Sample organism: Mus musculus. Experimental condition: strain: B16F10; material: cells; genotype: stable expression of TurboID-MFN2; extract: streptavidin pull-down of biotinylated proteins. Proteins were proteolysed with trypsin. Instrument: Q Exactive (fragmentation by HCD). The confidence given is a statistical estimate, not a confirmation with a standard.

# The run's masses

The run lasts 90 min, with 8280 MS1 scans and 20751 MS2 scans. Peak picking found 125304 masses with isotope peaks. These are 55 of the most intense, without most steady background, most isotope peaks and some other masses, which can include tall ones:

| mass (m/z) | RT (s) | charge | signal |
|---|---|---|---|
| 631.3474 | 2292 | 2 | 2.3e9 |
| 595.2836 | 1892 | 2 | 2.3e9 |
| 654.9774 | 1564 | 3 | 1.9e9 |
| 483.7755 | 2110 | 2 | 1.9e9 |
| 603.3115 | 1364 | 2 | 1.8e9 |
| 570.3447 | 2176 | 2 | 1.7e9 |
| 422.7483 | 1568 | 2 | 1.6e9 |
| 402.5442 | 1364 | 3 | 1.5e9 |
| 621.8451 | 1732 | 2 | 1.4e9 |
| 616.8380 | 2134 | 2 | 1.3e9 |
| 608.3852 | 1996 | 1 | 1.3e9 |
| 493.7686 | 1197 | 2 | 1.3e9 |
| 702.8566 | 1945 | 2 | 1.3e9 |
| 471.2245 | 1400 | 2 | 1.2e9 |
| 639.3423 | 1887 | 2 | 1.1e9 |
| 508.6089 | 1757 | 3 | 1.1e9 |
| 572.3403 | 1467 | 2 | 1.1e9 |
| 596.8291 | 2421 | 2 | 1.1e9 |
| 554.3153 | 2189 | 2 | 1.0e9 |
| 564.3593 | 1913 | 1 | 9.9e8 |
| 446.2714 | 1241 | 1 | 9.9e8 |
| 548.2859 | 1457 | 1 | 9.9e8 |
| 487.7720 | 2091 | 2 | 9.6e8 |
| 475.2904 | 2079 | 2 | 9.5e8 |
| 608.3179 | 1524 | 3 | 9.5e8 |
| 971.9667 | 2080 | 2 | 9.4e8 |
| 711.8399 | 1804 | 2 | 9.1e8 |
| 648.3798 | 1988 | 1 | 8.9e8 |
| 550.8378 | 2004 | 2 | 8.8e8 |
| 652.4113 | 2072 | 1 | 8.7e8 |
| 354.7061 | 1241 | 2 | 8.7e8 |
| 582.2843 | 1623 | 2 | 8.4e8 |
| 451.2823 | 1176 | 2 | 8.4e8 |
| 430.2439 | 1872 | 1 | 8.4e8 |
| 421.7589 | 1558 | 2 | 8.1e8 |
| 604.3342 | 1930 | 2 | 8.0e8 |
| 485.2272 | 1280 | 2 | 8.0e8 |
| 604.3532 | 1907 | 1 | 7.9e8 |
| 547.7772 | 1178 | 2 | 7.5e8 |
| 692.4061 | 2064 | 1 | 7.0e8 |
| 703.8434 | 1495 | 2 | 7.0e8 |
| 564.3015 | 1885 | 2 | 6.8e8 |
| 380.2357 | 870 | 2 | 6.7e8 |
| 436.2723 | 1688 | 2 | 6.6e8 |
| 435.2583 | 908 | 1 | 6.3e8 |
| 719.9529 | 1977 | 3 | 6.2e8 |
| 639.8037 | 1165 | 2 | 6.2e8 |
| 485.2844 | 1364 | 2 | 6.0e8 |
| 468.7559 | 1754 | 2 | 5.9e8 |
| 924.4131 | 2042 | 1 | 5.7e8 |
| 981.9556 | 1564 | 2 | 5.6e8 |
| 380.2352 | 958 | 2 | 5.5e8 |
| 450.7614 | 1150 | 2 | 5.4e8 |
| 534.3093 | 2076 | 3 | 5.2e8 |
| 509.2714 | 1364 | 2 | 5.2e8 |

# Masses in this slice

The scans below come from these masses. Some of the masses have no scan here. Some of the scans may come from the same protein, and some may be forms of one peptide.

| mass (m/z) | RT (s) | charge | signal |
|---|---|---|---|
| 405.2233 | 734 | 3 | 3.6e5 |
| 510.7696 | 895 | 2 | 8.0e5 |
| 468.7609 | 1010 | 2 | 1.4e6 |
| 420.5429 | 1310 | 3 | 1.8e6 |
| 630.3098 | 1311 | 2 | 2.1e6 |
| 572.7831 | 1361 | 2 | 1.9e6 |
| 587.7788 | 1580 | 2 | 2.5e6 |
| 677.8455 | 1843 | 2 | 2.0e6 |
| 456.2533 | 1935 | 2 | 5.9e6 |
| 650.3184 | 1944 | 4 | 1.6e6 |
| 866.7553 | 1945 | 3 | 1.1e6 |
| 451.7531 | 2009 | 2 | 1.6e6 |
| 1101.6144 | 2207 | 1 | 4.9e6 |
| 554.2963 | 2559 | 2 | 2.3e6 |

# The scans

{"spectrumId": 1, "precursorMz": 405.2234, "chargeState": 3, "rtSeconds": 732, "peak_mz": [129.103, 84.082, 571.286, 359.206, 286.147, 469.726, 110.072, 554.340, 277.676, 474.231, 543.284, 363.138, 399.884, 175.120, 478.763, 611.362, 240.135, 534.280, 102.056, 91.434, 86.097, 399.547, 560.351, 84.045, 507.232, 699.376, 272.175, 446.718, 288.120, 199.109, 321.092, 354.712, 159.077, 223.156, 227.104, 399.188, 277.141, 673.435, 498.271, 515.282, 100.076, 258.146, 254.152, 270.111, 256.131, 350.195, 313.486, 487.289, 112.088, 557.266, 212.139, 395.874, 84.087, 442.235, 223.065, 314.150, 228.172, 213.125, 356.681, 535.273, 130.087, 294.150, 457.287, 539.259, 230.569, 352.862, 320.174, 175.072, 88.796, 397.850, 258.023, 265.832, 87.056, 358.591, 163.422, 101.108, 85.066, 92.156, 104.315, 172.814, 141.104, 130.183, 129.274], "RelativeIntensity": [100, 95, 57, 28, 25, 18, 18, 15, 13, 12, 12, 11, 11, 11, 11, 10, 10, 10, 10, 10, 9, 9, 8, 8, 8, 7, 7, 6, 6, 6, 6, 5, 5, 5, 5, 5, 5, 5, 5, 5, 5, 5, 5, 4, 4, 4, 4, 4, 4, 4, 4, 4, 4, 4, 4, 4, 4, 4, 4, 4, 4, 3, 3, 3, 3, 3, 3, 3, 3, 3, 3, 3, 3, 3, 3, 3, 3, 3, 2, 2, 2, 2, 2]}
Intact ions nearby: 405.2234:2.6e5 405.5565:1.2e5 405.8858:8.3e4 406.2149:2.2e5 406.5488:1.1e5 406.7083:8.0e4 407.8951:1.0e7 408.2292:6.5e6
Peak annotations: 175.120 [y1+], 272.175 [y2+], 359.206 [y3+], 474.231 [y4+], 571.286 [y5+], 286.147 [y5++], 699.376 [y6+], 350.195 [y6++], 478.763 [y9++], 543.284 [y10++], 258.146 [b2+], 515.282 [b5+], 277.141 [y5-H2O++], 534.280 [y10-H2O++], 240.135 [b2-H2O+], 399.188 [b4-NH3+], 101.108 [a1+], 487.289 [a5+], 399.547 [parent-NH3+++], 270.111 [internal ESA-H2O], 288.120 [internal ESA], 84.045 [immonium E-H2O], 84.082 [immonium K-NH3], 102.056 [immonium E], 112.088 [immonium R-NH3], 399.884 [parent-NH3+++ M+1]
Candidate sequences:
  KESAVKPDSPR 99%
Further peaks fit a co-eluting peptide: TGHGPGPGPGRPK [z=3] - 159.077 [b2+], 457.287 [y4+], 507.232 [b6+], 554.340 [y5+], 611.362 [y6+]

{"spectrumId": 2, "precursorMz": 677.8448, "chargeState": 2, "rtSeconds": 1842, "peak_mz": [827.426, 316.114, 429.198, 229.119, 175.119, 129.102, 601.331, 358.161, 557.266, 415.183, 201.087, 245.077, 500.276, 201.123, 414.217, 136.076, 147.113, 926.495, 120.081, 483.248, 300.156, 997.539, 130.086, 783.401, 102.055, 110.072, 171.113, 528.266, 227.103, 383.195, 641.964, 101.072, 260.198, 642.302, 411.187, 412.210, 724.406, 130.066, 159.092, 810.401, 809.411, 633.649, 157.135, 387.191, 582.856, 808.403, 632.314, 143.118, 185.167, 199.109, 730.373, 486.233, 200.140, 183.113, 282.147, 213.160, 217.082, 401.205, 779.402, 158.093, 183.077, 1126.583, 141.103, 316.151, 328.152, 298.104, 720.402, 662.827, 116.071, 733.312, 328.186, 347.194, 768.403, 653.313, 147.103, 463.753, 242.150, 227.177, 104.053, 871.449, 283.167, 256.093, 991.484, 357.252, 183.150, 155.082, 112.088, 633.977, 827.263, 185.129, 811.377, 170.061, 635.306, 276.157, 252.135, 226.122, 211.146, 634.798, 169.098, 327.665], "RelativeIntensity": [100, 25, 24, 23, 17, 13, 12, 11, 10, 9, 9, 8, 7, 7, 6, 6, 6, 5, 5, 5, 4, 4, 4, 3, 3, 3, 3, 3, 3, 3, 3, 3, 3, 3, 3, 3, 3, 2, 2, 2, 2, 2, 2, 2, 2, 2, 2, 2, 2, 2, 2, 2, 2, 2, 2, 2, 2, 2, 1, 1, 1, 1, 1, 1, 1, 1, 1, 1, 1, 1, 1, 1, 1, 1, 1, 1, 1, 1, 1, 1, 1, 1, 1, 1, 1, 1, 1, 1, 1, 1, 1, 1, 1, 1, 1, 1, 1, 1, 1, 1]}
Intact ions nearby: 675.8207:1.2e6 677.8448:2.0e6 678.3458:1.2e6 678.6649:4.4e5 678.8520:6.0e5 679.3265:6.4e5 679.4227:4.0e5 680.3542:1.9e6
Peak annotations: 175.119 [y1+], 601.331 [y5+], 730.373 [y6+], 827.426 [y7+], 414.217 [y7++], 926.495 [y8+], 463.753 [y8++], 997.539 [y9+], 1126.583 [y10+], 229.119 [b2+], 358.161 [b3+], 429.198 [b4+], 528.266 [b5+], 158.093 [y1-NH3+], 809.411 [y7-H2O+], 810.401 [y7-NH3+], 411.187 [b4-H2O+], 201.123 [a2+], 401.205 [a4+], 143.118 [internal AV-CO], 171.113 [internal AV], 183.077 [internal EA-H2O], 183.150 [internal PL-CO], 199.109 [internal TP], 201.087 [internal EA], 211.146 [internal PL], 217.082 [internal DE-CO], 227.103 [internal PE], 245.077 [internal DE], 282.147 [internal EAV-H2O], 298.104 [internal DEA-H2O], 300.156 [internal EAV], 316.114 [internal DEA], 328.152 [internal PET], 415.183 [internal DEAV], 653.313 [internal PETPLD], 102.055 [immonium E], 112.088 [immonium R-NH3]
Candidate sequences:
  LDEAVPETPLDR 99%

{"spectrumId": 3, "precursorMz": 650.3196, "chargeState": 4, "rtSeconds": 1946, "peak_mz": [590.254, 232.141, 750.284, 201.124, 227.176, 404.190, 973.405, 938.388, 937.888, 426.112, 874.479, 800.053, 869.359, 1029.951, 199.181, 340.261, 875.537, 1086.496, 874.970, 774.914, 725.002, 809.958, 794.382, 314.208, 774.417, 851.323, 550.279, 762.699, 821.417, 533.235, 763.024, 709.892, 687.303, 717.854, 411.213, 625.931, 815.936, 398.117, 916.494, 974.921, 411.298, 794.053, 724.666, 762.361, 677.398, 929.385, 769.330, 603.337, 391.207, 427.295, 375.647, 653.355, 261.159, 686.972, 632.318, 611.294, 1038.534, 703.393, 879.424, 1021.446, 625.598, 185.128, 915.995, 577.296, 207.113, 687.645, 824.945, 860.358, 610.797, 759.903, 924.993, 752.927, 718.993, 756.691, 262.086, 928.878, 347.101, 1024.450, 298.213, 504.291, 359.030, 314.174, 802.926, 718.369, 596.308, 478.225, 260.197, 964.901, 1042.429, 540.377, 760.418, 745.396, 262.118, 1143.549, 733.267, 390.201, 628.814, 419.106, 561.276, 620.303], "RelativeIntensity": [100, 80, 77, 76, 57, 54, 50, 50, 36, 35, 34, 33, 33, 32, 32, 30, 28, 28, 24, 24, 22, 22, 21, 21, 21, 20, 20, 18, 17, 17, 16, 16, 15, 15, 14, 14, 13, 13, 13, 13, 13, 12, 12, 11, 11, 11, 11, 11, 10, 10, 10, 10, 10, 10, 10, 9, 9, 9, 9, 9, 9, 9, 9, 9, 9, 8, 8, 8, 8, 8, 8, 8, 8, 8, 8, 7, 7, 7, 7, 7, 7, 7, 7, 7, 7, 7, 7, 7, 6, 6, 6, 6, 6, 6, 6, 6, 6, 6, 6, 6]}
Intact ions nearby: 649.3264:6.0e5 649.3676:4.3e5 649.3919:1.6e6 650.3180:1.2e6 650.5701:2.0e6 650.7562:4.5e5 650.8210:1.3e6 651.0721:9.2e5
Peak annotations: 232.141 [y2+], 404.190 [y4+], 533.235 [y5+], 590.254 [y6+], 750.284 [y7+], 375.647 [y7++], 851.323 [y8+], 869.359 [y16++], 937.888 [y17++], 625.598 [y17+++], 973.405 [y18++], 1029.951 [y19++], 686.972 [y19+++], 1086.496 [y20++], 724.666 [y20+++], 762.361 [y21+++], 800.053 [y22+++], 201.124 [b2+], 314.208 [b3+], 427.295 [b4+], 540.377 [b5+], 703.393 [b13++], 752.927 [b14++], 809.958 [b15++], 874.479 [b16++], 924.993 [b17++], 733.267 [y7-NH3+], 860.358 [y16-H2O++], 928.878 [y17-H2O++], 929.385 [y17-NH3++], 964.901 [y18-NH3++], 1021.446 [y19-NH3++], 915.995 [b17-H2O++], 916.494 [b17-NH3++], 185.128 [internal LA], 199.181 [internal IL-CO], 227.176 [internal IL], 262.086 [internal TC[Carbamidomethyl]], 298.213 [internal LLA], 340.261 [internal ILL], 347.101 [internal C[Carbamidomethyl]GE], 411.298 [internal LLLA], 625.931 [y17+++ M+1], 687.303 [y19+++ M+1], 725.002 [y20+++ M+1], 762.699 [y21+++ M+1], 938.388 [y17++ M+1]
Candidate sequences:
  TVILLLAHGSRDEVNETC[Carbamidomethyl]GEGDGR 99%

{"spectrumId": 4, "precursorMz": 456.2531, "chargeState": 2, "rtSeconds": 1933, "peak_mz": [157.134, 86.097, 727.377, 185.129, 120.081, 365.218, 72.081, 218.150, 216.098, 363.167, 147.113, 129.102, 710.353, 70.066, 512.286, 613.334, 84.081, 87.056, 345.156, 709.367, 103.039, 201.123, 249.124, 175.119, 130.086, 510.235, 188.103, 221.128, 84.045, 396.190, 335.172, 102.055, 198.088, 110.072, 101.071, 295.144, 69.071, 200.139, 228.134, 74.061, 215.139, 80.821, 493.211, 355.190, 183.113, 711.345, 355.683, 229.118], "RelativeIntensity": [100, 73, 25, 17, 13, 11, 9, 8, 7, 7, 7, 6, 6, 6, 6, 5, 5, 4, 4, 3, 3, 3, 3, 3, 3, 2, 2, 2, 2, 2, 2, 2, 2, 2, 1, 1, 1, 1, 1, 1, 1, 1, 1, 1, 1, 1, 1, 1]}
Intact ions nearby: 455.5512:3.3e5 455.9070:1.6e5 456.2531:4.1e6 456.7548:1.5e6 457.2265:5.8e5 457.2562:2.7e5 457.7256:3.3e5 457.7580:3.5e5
Peak annotations: 147.113 [y1+], 218.150 [y2+], 365.218 [y3+], 512.286 [y4+], 613.334 [y5+], 727.377 [y6+], 185.129 [b2+], 129.102 [y1-H2O+], 130.086 [y1-NH3+], 200.139 [y2-H2O+], 201.123 [y2-NH3+], 709.367 [y6-H2O+], 710.353 [y6-NH3+], 355.190 [y6-H2O++], 355.683 [y6-NH3++], 157.134 [a2+], 188.103 [internal NT-CO], 198.088 [internal NT-H2O], 216.098 [internal NT], 221.128 [internal TF-CO], 228.134 [internal IN], 249.124 [internal TF], 295.144 [internal FF], 345.156 [internal NTF-H2O], 363.167 [internal NTF], 396.190 [internal TFF], 510.235 [internal NTFF], 74.061 [immonium T], 84.081 [immonium K-NH3], 86.097 [immonium L/I], 87.056 [immonium N], 120.081 [immonium F]
Candidate sequences:
  AINTFFAK 99%

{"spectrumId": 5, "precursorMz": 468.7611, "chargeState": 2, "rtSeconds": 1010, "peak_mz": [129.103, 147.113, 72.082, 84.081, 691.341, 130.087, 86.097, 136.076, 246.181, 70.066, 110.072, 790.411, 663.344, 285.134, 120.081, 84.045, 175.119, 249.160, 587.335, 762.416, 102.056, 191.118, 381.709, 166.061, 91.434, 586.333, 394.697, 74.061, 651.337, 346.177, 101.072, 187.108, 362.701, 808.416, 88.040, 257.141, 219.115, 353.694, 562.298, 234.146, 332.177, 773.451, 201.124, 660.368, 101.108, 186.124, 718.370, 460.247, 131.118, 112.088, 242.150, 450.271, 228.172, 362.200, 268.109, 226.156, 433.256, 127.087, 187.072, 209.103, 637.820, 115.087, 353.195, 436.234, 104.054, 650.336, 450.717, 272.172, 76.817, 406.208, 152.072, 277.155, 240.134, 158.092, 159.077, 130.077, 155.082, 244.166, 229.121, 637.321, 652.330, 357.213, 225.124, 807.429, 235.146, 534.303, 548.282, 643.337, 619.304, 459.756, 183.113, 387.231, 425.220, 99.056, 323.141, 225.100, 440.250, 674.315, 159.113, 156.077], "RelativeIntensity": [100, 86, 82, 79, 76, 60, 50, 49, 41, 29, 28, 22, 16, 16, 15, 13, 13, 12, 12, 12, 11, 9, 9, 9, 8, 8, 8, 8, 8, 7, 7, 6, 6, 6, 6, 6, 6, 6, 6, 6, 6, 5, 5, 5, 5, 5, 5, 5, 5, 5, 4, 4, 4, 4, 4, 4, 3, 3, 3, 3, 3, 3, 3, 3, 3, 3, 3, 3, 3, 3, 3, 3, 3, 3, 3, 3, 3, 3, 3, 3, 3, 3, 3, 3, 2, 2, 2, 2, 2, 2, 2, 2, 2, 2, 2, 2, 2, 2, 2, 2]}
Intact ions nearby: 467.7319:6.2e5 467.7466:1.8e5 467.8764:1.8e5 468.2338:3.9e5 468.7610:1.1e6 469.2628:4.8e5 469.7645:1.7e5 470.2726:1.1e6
Peak annotations: 147.113 [y1+], 246.181 [y2+], 660.368 [y5+], 773.451 [y6+], 387.231 [y6++], 277.155 [b2+], 433.256 [b3+], 562.298 [b4+], 691.341 [b5+], 346.177 [b5++], 790.411 [b6+], 129.103 [y1-H2O+], 130.087 [y1-NH3+], 228.172 [y2-H2O+], 357.213 [y3-H2O+], 643.337 [y5-NH3+], 674.315 [b5-NH3+], 249.160 [a2+], 534.303 [a4+], 663.344 [a5+], 762.416 [a6+], 459.756 [parent-H2O++], 460.247 [parent-NH3++], 201.124 [internal EV-CO], 229.121 [internal EV], 72.082 [immonium V], 84.045 [immonium E-H2O], 84.081 [immonium K-NH3], 86.097 [immonium L/I], 101.108 [immonium K], 102.056 [immonium E], 112.088 [immonium R-NH3], 136.076 [immonium Y]
Candidate sequences:
  YLREEVK 99%

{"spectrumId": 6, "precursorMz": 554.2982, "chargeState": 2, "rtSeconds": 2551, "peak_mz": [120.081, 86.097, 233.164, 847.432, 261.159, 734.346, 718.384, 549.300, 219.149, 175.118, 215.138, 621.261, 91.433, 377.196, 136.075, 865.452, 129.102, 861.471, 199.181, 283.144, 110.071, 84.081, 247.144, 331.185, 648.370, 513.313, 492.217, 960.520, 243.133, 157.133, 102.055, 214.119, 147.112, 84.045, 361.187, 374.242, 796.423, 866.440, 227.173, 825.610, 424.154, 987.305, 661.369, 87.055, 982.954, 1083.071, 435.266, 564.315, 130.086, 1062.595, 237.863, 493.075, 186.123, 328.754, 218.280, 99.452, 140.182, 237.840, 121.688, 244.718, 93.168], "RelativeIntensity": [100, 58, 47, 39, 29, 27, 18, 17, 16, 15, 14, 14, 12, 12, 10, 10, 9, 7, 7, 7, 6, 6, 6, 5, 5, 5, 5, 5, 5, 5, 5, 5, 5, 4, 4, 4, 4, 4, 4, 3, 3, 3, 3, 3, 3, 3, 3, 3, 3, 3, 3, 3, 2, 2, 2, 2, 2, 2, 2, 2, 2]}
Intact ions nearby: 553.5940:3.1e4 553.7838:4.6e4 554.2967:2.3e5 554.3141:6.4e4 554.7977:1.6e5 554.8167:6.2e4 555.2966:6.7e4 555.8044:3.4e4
Peak annotations: 175.118 [y1+], 377.196 [y3+], 492.217 [y4+], 621.261 [y5+], 734.346 [y6+], 847.432 [y7+], 960.520 [y8+], 261.159 [b2+], 374.242 [b3+], 233.164 [a2+], 199.181 [internal LL-CO], 215.138 [internal LE-CO], 227.173 [internal LL], 243.133 [internal LE], 84.045 [immonium E-H2O], 86.097 [immonium L/I], 102.055 [immonium E], 120.081 [immonium F]
Candidate sequences:
  FLLLEDAMR 99%

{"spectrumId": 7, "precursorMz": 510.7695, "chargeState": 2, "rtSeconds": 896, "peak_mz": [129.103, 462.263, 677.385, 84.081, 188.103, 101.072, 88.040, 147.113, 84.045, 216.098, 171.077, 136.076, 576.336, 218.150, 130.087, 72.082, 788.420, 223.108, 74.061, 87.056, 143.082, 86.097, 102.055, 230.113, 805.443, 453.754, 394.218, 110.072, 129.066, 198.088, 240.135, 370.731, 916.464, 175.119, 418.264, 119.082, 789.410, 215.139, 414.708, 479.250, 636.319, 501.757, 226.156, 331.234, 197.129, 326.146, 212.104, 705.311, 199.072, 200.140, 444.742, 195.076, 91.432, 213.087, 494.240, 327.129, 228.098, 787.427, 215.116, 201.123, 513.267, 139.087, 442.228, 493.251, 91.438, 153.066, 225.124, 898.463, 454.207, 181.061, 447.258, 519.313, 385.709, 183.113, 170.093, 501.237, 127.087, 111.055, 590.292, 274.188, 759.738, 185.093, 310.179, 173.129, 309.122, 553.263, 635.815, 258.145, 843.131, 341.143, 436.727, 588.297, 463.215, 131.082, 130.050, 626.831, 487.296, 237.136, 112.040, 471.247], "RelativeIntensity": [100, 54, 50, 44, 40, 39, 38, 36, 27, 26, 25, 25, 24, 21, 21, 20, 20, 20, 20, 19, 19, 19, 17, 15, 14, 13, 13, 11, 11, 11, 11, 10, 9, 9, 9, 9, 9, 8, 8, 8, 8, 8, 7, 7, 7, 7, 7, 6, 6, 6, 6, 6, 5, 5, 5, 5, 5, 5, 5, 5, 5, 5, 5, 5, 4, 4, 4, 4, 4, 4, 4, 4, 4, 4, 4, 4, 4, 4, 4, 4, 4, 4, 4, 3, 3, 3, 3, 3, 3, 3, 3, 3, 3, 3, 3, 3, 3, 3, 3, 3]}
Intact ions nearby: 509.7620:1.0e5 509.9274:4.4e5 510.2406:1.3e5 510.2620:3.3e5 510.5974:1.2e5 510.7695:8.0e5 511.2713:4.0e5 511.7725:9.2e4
Peak annotations: 147.113 [y1+], 218.150 [y2+], 331.234 [y3+], 418.264 [y4+], 519.313 [y5+], 576.336 [y6+], 677.385 [y7+], 805.443 [y8+], 453.754 [y9++], 216.098 [b2+], 129.103 [y1-H2O+], 130.087 [y1-NH3+], 200.140 [y2-H2O+], 201.123 [y2-NH3+], 787.427 [y8-H2O+], 788.420 [y8-NH3+], 394.218 [y8-H2O++], 444.742 [y9-H2O++], 198.088 [b2-H2O+], 199.072 [b2-NH3+], 326.146 [b3-H2O+], 327.129 [b3-NH3+], 87.056 [a1+], 188.103 [a2+], 74.061 [immonium T], 84.045 [immonium Q-NH3], 84.081 [immonium K-NH3], 86.097 [immonium L/I], 101.072 [immonium Q]
Candidate sequences:
  NTQTGTSLAK 99%

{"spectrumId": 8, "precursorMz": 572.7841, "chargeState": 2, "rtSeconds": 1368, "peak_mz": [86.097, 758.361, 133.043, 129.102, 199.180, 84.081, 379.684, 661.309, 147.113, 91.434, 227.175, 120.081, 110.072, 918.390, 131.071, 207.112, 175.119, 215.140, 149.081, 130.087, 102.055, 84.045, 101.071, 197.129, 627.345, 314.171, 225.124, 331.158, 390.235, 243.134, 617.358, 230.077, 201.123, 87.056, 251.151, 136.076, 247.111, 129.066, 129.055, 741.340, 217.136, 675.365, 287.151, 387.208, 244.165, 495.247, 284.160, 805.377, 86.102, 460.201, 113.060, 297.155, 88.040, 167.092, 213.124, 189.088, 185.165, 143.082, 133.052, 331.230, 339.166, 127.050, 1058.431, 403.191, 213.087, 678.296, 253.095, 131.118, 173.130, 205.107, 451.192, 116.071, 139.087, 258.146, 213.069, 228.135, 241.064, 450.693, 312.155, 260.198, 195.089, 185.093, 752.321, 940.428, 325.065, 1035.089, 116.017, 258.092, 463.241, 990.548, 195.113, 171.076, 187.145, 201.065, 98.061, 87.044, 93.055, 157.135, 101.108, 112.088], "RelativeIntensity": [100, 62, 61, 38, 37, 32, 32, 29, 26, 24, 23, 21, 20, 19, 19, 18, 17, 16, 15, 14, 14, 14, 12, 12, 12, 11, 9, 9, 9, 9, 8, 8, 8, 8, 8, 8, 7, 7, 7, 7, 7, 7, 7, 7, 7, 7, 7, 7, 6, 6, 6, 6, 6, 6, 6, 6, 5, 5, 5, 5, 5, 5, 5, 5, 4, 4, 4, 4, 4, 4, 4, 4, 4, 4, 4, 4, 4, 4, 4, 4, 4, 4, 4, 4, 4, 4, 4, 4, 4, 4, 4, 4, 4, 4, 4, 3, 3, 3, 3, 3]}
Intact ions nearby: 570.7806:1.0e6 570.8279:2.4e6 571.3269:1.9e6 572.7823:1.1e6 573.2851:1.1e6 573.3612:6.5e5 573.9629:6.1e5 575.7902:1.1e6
Peak annotations: 175.119 [y1+], 661.309 [y5+], 331.158 [y5++], 758.361 [y6+], 379.684 [y6++], 918.390 [y7+], 227.175 [b2+], 387.208 [b3+], 741.340 [b6+], 450.693 [y7-H2O++], 199.180 [a2+], 84.045 [immonium Q-NH3], 86.097 [immonium L/I], 101.071 [immonium Q], 112.088 [immonium R-NH3], 133.043 [immonium C(cam)], 451.192 [y7-H2O++ M+1]
Candidate sequences:
  ILC[Carbamidomethyl]PPC[Carbamidomethyl]TQR 98%

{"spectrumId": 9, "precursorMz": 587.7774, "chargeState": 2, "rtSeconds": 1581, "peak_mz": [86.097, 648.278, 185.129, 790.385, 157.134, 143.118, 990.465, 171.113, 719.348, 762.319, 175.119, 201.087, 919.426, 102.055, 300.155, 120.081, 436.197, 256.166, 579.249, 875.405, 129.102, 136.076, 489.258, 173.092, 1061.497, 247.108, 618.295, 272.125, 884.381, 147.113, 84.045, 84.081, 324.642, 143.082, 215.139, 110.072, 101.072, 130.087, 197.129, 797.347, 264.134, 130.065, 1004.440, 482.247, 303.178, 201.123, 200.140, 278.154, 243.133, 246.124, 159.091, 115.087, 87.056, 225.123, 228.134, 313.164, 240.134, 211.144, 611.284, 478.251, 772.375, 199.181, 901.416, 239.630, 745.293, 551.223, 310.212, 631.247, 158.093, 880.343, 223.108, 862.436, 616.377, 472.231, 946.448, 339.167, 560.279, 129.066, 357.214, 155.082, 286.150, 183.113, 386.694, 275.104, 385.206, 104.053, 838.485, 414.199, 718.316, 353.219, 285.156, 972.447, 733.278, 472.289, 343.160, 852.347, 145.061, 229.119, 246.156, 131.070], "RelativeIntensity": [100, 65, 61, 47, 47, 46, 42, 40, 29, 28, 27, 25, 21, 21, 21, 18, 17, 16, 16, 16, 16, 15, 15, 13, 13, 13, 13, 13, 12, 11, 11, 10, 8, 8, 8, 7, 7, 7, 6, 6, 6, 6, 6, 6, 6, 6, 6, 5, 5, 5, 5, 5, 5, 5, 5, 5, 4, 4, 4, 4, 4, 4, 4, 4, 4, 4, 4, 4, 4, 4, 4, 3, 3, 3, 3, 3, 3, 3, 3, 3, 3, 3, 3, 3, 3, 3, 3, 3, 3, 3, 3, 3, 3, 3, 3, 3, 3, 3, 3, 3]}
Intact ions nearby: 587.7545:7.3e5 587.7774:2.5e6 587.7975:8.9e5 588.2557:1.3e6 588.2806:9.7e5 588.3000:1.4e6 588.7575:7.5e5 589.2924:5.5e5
Peak annotations: 175.119 [y1+], 436.197 [y3+], 551.223 [y4+], 648.278 [y5+], 324.642 [y5++], 762.319 [y6+], 875.405 [y7+], 1004.440 [y8+], 171.113 [b2+], 300.155 [b3+], 158.093 [y1-NH3+], 631.247 [y5-NH3+], 745.293 [y6-NH3+], 143.118 [a2+], 84.045 [immonium E-H2O], 86.097 [immonium L/I], 87.056 [immonium N], 102.055 [immonium E]
Candidate sequences:
  GLELNPDTC[Carbamidomethyl]R 99%

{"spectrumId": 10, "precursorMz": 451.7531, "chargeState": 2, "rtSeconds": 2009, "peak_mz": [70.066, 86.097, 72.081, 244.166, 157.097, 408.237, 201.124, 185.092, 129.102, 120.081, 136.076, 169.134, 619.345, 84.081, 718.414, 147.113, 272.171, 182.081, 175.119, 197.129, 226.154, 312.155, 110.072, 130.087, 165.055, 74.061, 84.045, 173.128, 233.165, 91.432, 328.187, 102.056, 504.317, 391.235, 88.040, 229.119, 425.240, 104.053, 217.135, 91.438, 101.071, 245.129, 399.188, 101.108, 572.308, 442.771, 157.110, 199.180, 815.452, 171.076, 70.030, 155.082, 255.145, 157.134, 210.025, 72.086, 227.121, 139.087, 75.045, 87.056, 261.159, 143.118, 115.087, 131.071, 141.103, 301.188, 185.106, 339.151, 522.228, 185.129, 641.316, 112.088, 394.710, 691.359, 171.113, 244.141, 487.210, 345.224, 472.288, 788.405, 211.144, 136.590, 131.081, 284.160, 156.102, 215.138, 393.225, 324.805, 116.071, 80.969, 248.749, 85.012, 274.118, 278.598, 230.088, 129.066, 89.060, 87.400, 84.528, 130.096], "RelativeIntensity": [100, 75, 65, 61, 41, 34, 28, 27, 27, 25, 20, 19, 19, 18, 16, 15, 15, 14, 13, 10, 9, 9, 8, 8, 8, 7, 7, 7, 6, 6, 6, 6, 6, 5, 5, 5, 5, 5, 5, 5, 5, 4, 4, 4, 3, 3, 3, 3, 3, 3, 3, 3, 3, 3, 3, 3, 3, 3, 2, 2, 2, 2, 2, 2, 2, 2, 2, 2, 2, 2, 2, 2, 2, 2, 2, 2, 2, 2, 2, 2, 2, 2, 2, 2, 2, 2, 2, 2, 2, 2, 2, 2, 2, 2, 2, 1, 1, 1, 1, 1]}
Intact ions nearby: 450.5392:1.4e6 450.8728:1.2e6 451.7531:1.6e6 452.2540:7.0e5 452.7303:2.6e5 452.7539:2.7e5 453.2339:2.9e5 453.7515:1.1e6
Peak annotations: 147.113 [y1+], 244.166 [y2+], 391.235 [y3+], 504.317 [y4+], 619.345 [y5+], 718.414 [y6+], 408.237 [y7++], 185.092 [b2+], 284.160 [b3+], 399.188 [b4+], 129.102 [y1-H2O+], 130.087 [y1-NH3+], 226.154 [y2-H2O+], 157.097 [a2+], 169.134 [internal PV-CO], 197.129 [internal PV], 201.124 [internal DL-CO], 217.135 [internal FP-CO], 229.119 [internal DL], 233.165 [internal LF-CO], 245.129 [internal FP], 261.159 [internal LF], 312.155 [internal PVD], 328.187 [internal VDL], 425.240 [internal PVDL], 572.308 [internal PVDLF], 70.066 [immonium P], 72.081 [immonium V], 84.081 [immonium K-NH3], 86.097 [immonium L/I], 88.040 [immonium D], 101.108 [immonium K], 120.081 [immonium F]
Candidate sequences:
  SPVDLFPK 99%

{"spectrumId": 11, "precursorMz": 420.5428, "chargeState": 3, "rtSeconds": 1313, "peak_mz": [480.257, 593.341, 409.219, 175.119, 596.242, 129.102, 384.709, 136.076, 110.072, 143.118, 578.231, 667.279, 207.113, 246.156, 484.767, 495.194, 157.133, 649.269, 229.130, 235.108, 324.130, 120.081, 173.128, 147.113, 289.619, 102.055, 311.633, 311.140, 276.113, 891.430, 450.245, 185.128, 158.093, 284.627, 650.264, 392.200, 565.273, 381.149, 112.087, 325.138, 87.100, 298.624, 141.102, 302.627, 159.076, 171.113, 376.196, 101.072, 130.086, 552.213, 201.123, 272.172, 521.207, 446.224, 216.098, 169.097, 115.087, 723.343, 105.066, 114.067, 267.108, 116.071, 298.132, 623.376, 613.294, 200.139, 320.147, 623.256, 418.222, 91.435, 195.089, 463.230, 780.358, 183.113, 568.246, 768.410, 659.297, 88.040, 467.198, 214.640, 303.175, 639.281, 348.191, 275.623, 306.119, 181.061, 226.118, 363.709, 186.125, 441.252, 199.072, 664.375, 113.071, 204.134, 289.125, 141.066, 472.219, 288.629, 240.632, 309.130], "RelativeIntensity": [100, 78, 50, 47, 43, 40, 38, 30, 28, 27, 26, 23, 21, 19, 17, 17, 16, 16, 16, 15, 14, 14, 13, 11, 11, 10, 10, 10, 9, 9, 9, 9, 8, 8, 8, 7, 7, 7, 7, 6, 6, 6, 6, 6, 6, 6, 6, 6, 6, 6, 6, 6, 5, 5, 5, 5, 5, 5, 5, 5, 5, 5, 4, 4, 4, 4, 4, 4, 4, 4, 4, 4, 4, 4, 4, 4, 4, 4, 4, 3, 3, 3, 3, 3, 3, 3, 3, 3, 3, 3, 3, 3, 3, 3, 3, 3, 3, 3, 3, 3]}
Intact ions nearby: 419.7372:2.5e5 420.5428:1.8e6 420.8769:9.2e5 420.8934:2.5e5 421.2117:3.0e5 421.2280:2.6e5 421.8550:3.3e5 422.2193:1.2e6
Peak annotations: 175.119 [y1+], 246.156 [y2+], 409.219 [y3+], 480.257 [y4+], 240.632 [y4++], 593.341 [y5+], 664.375 [y6+], 324.130 [b3+], 381.149 [b4+], 495.194 [b5+], 596.242 [b6+], 298.624 [b6++], 667.279 [b7+], 780.358 [b8+], 158.093 [y1-NH3+], 229.130 [y2-NH3+], 463.230 [y4-NH3+], 306.119 [b3-H2O+], 578.231 [b6-H2O+], 289.619 [b6-H2O++], 649.269 [b7-H2O+], 325.138 [b7-H2O++], 88.040 [a1+], 159.076 [a2+], 467.198 [a5+], 568.246 [a6+], 639.281 [a7+], 157.133 [internal AL-CO], 185.128 [internal AL], 195.089 [internal HG], 207.113 [internal AY-CO], 216.098 [internal NT], 235.108 [internal AY], 309.130 [internal HGN], 348.191 [internal LAY], 110.072 [immonium H], 112.087 [immonium R-NH3], 136.076 [immonium Y]
Candidate sequences:
  DAHGNTALAYAR 99%

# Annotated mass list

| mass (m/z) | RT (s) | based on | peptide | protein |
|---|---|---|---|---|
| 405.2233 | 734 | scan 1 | KESAVKPDSPR | Vegfb |
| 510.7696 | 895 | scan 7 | NTQTGTSLAK | Trmt10c |
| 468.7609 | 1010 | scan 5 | YLREEVK | Larp4 |
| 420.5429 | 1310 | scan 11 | DAHGNTALAYAR | Agap1 |
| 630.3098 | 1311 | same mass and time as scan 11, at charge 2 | DAHGNTALAYAR | Agap1 |
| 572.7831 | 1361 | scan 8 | ILC[Carbamidomethyl]PPC[Carbamidomethyl]TQR | Vegfb |
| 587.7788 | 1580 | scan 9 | GLELNPDTC[Carbamidomethyl]R | Vegfb |
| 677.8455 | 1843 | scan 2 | LDEAVPETPLDR | Bicral |
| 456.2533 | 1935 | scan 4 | AINTFFAK | Larp4 |
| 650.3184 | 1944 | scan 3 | TVILLLAHGSRDEVNETC[Carbamidomethyl]GEGDGR | Agap1 |
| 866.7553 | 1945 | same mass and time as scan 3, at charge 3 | TVILLLAHGSRDEVNETC[Carbamidomethyl]GEGDGR | Agap1 |
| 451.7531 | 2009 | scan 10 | SPVDLFPK | Trmt10c |
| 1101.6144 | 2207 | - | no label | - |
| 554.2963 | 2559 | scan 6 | FLLLEDAMR | Bicral |

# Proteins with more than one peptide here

- Scans 1, 8 and 9: 3 peptides of Isoform VEGF-B167 of Vascular endothelial growth factor B (Vegfb, P49766-2). These scans cover residues 129-148 and 173-182 of its 188 residues.
- Scans 2 and 6: 2 peptides of BRD4-interacting chromatin-remodeling complex-associated protein-like (Bicral, Q8CHH5). These scans cover residues 773-781 and 827-838 of its 1074 residues.
- Scans 3 and 11: 2 peptides of Arf-GAP with GTPase, ANK repeat and PH domain-containing protein 1 (Agap1, Q8BXK8). These scans cover residues 747-770 and 799-810 of its 857 residues.
- Scans 4 and 5: 2 peptides of La-related protein 4 (Larp4, Q8BWW4). These scans cover residues 250-256 and 269-276 of its 719 residues.
- Scans 7 and 10: 2 peptides of tRNA methyltransferase 10 homolog C (Trmt10c, Q3UFY8). These scans cover residues 272-279 and 311-320 of its 414 residues.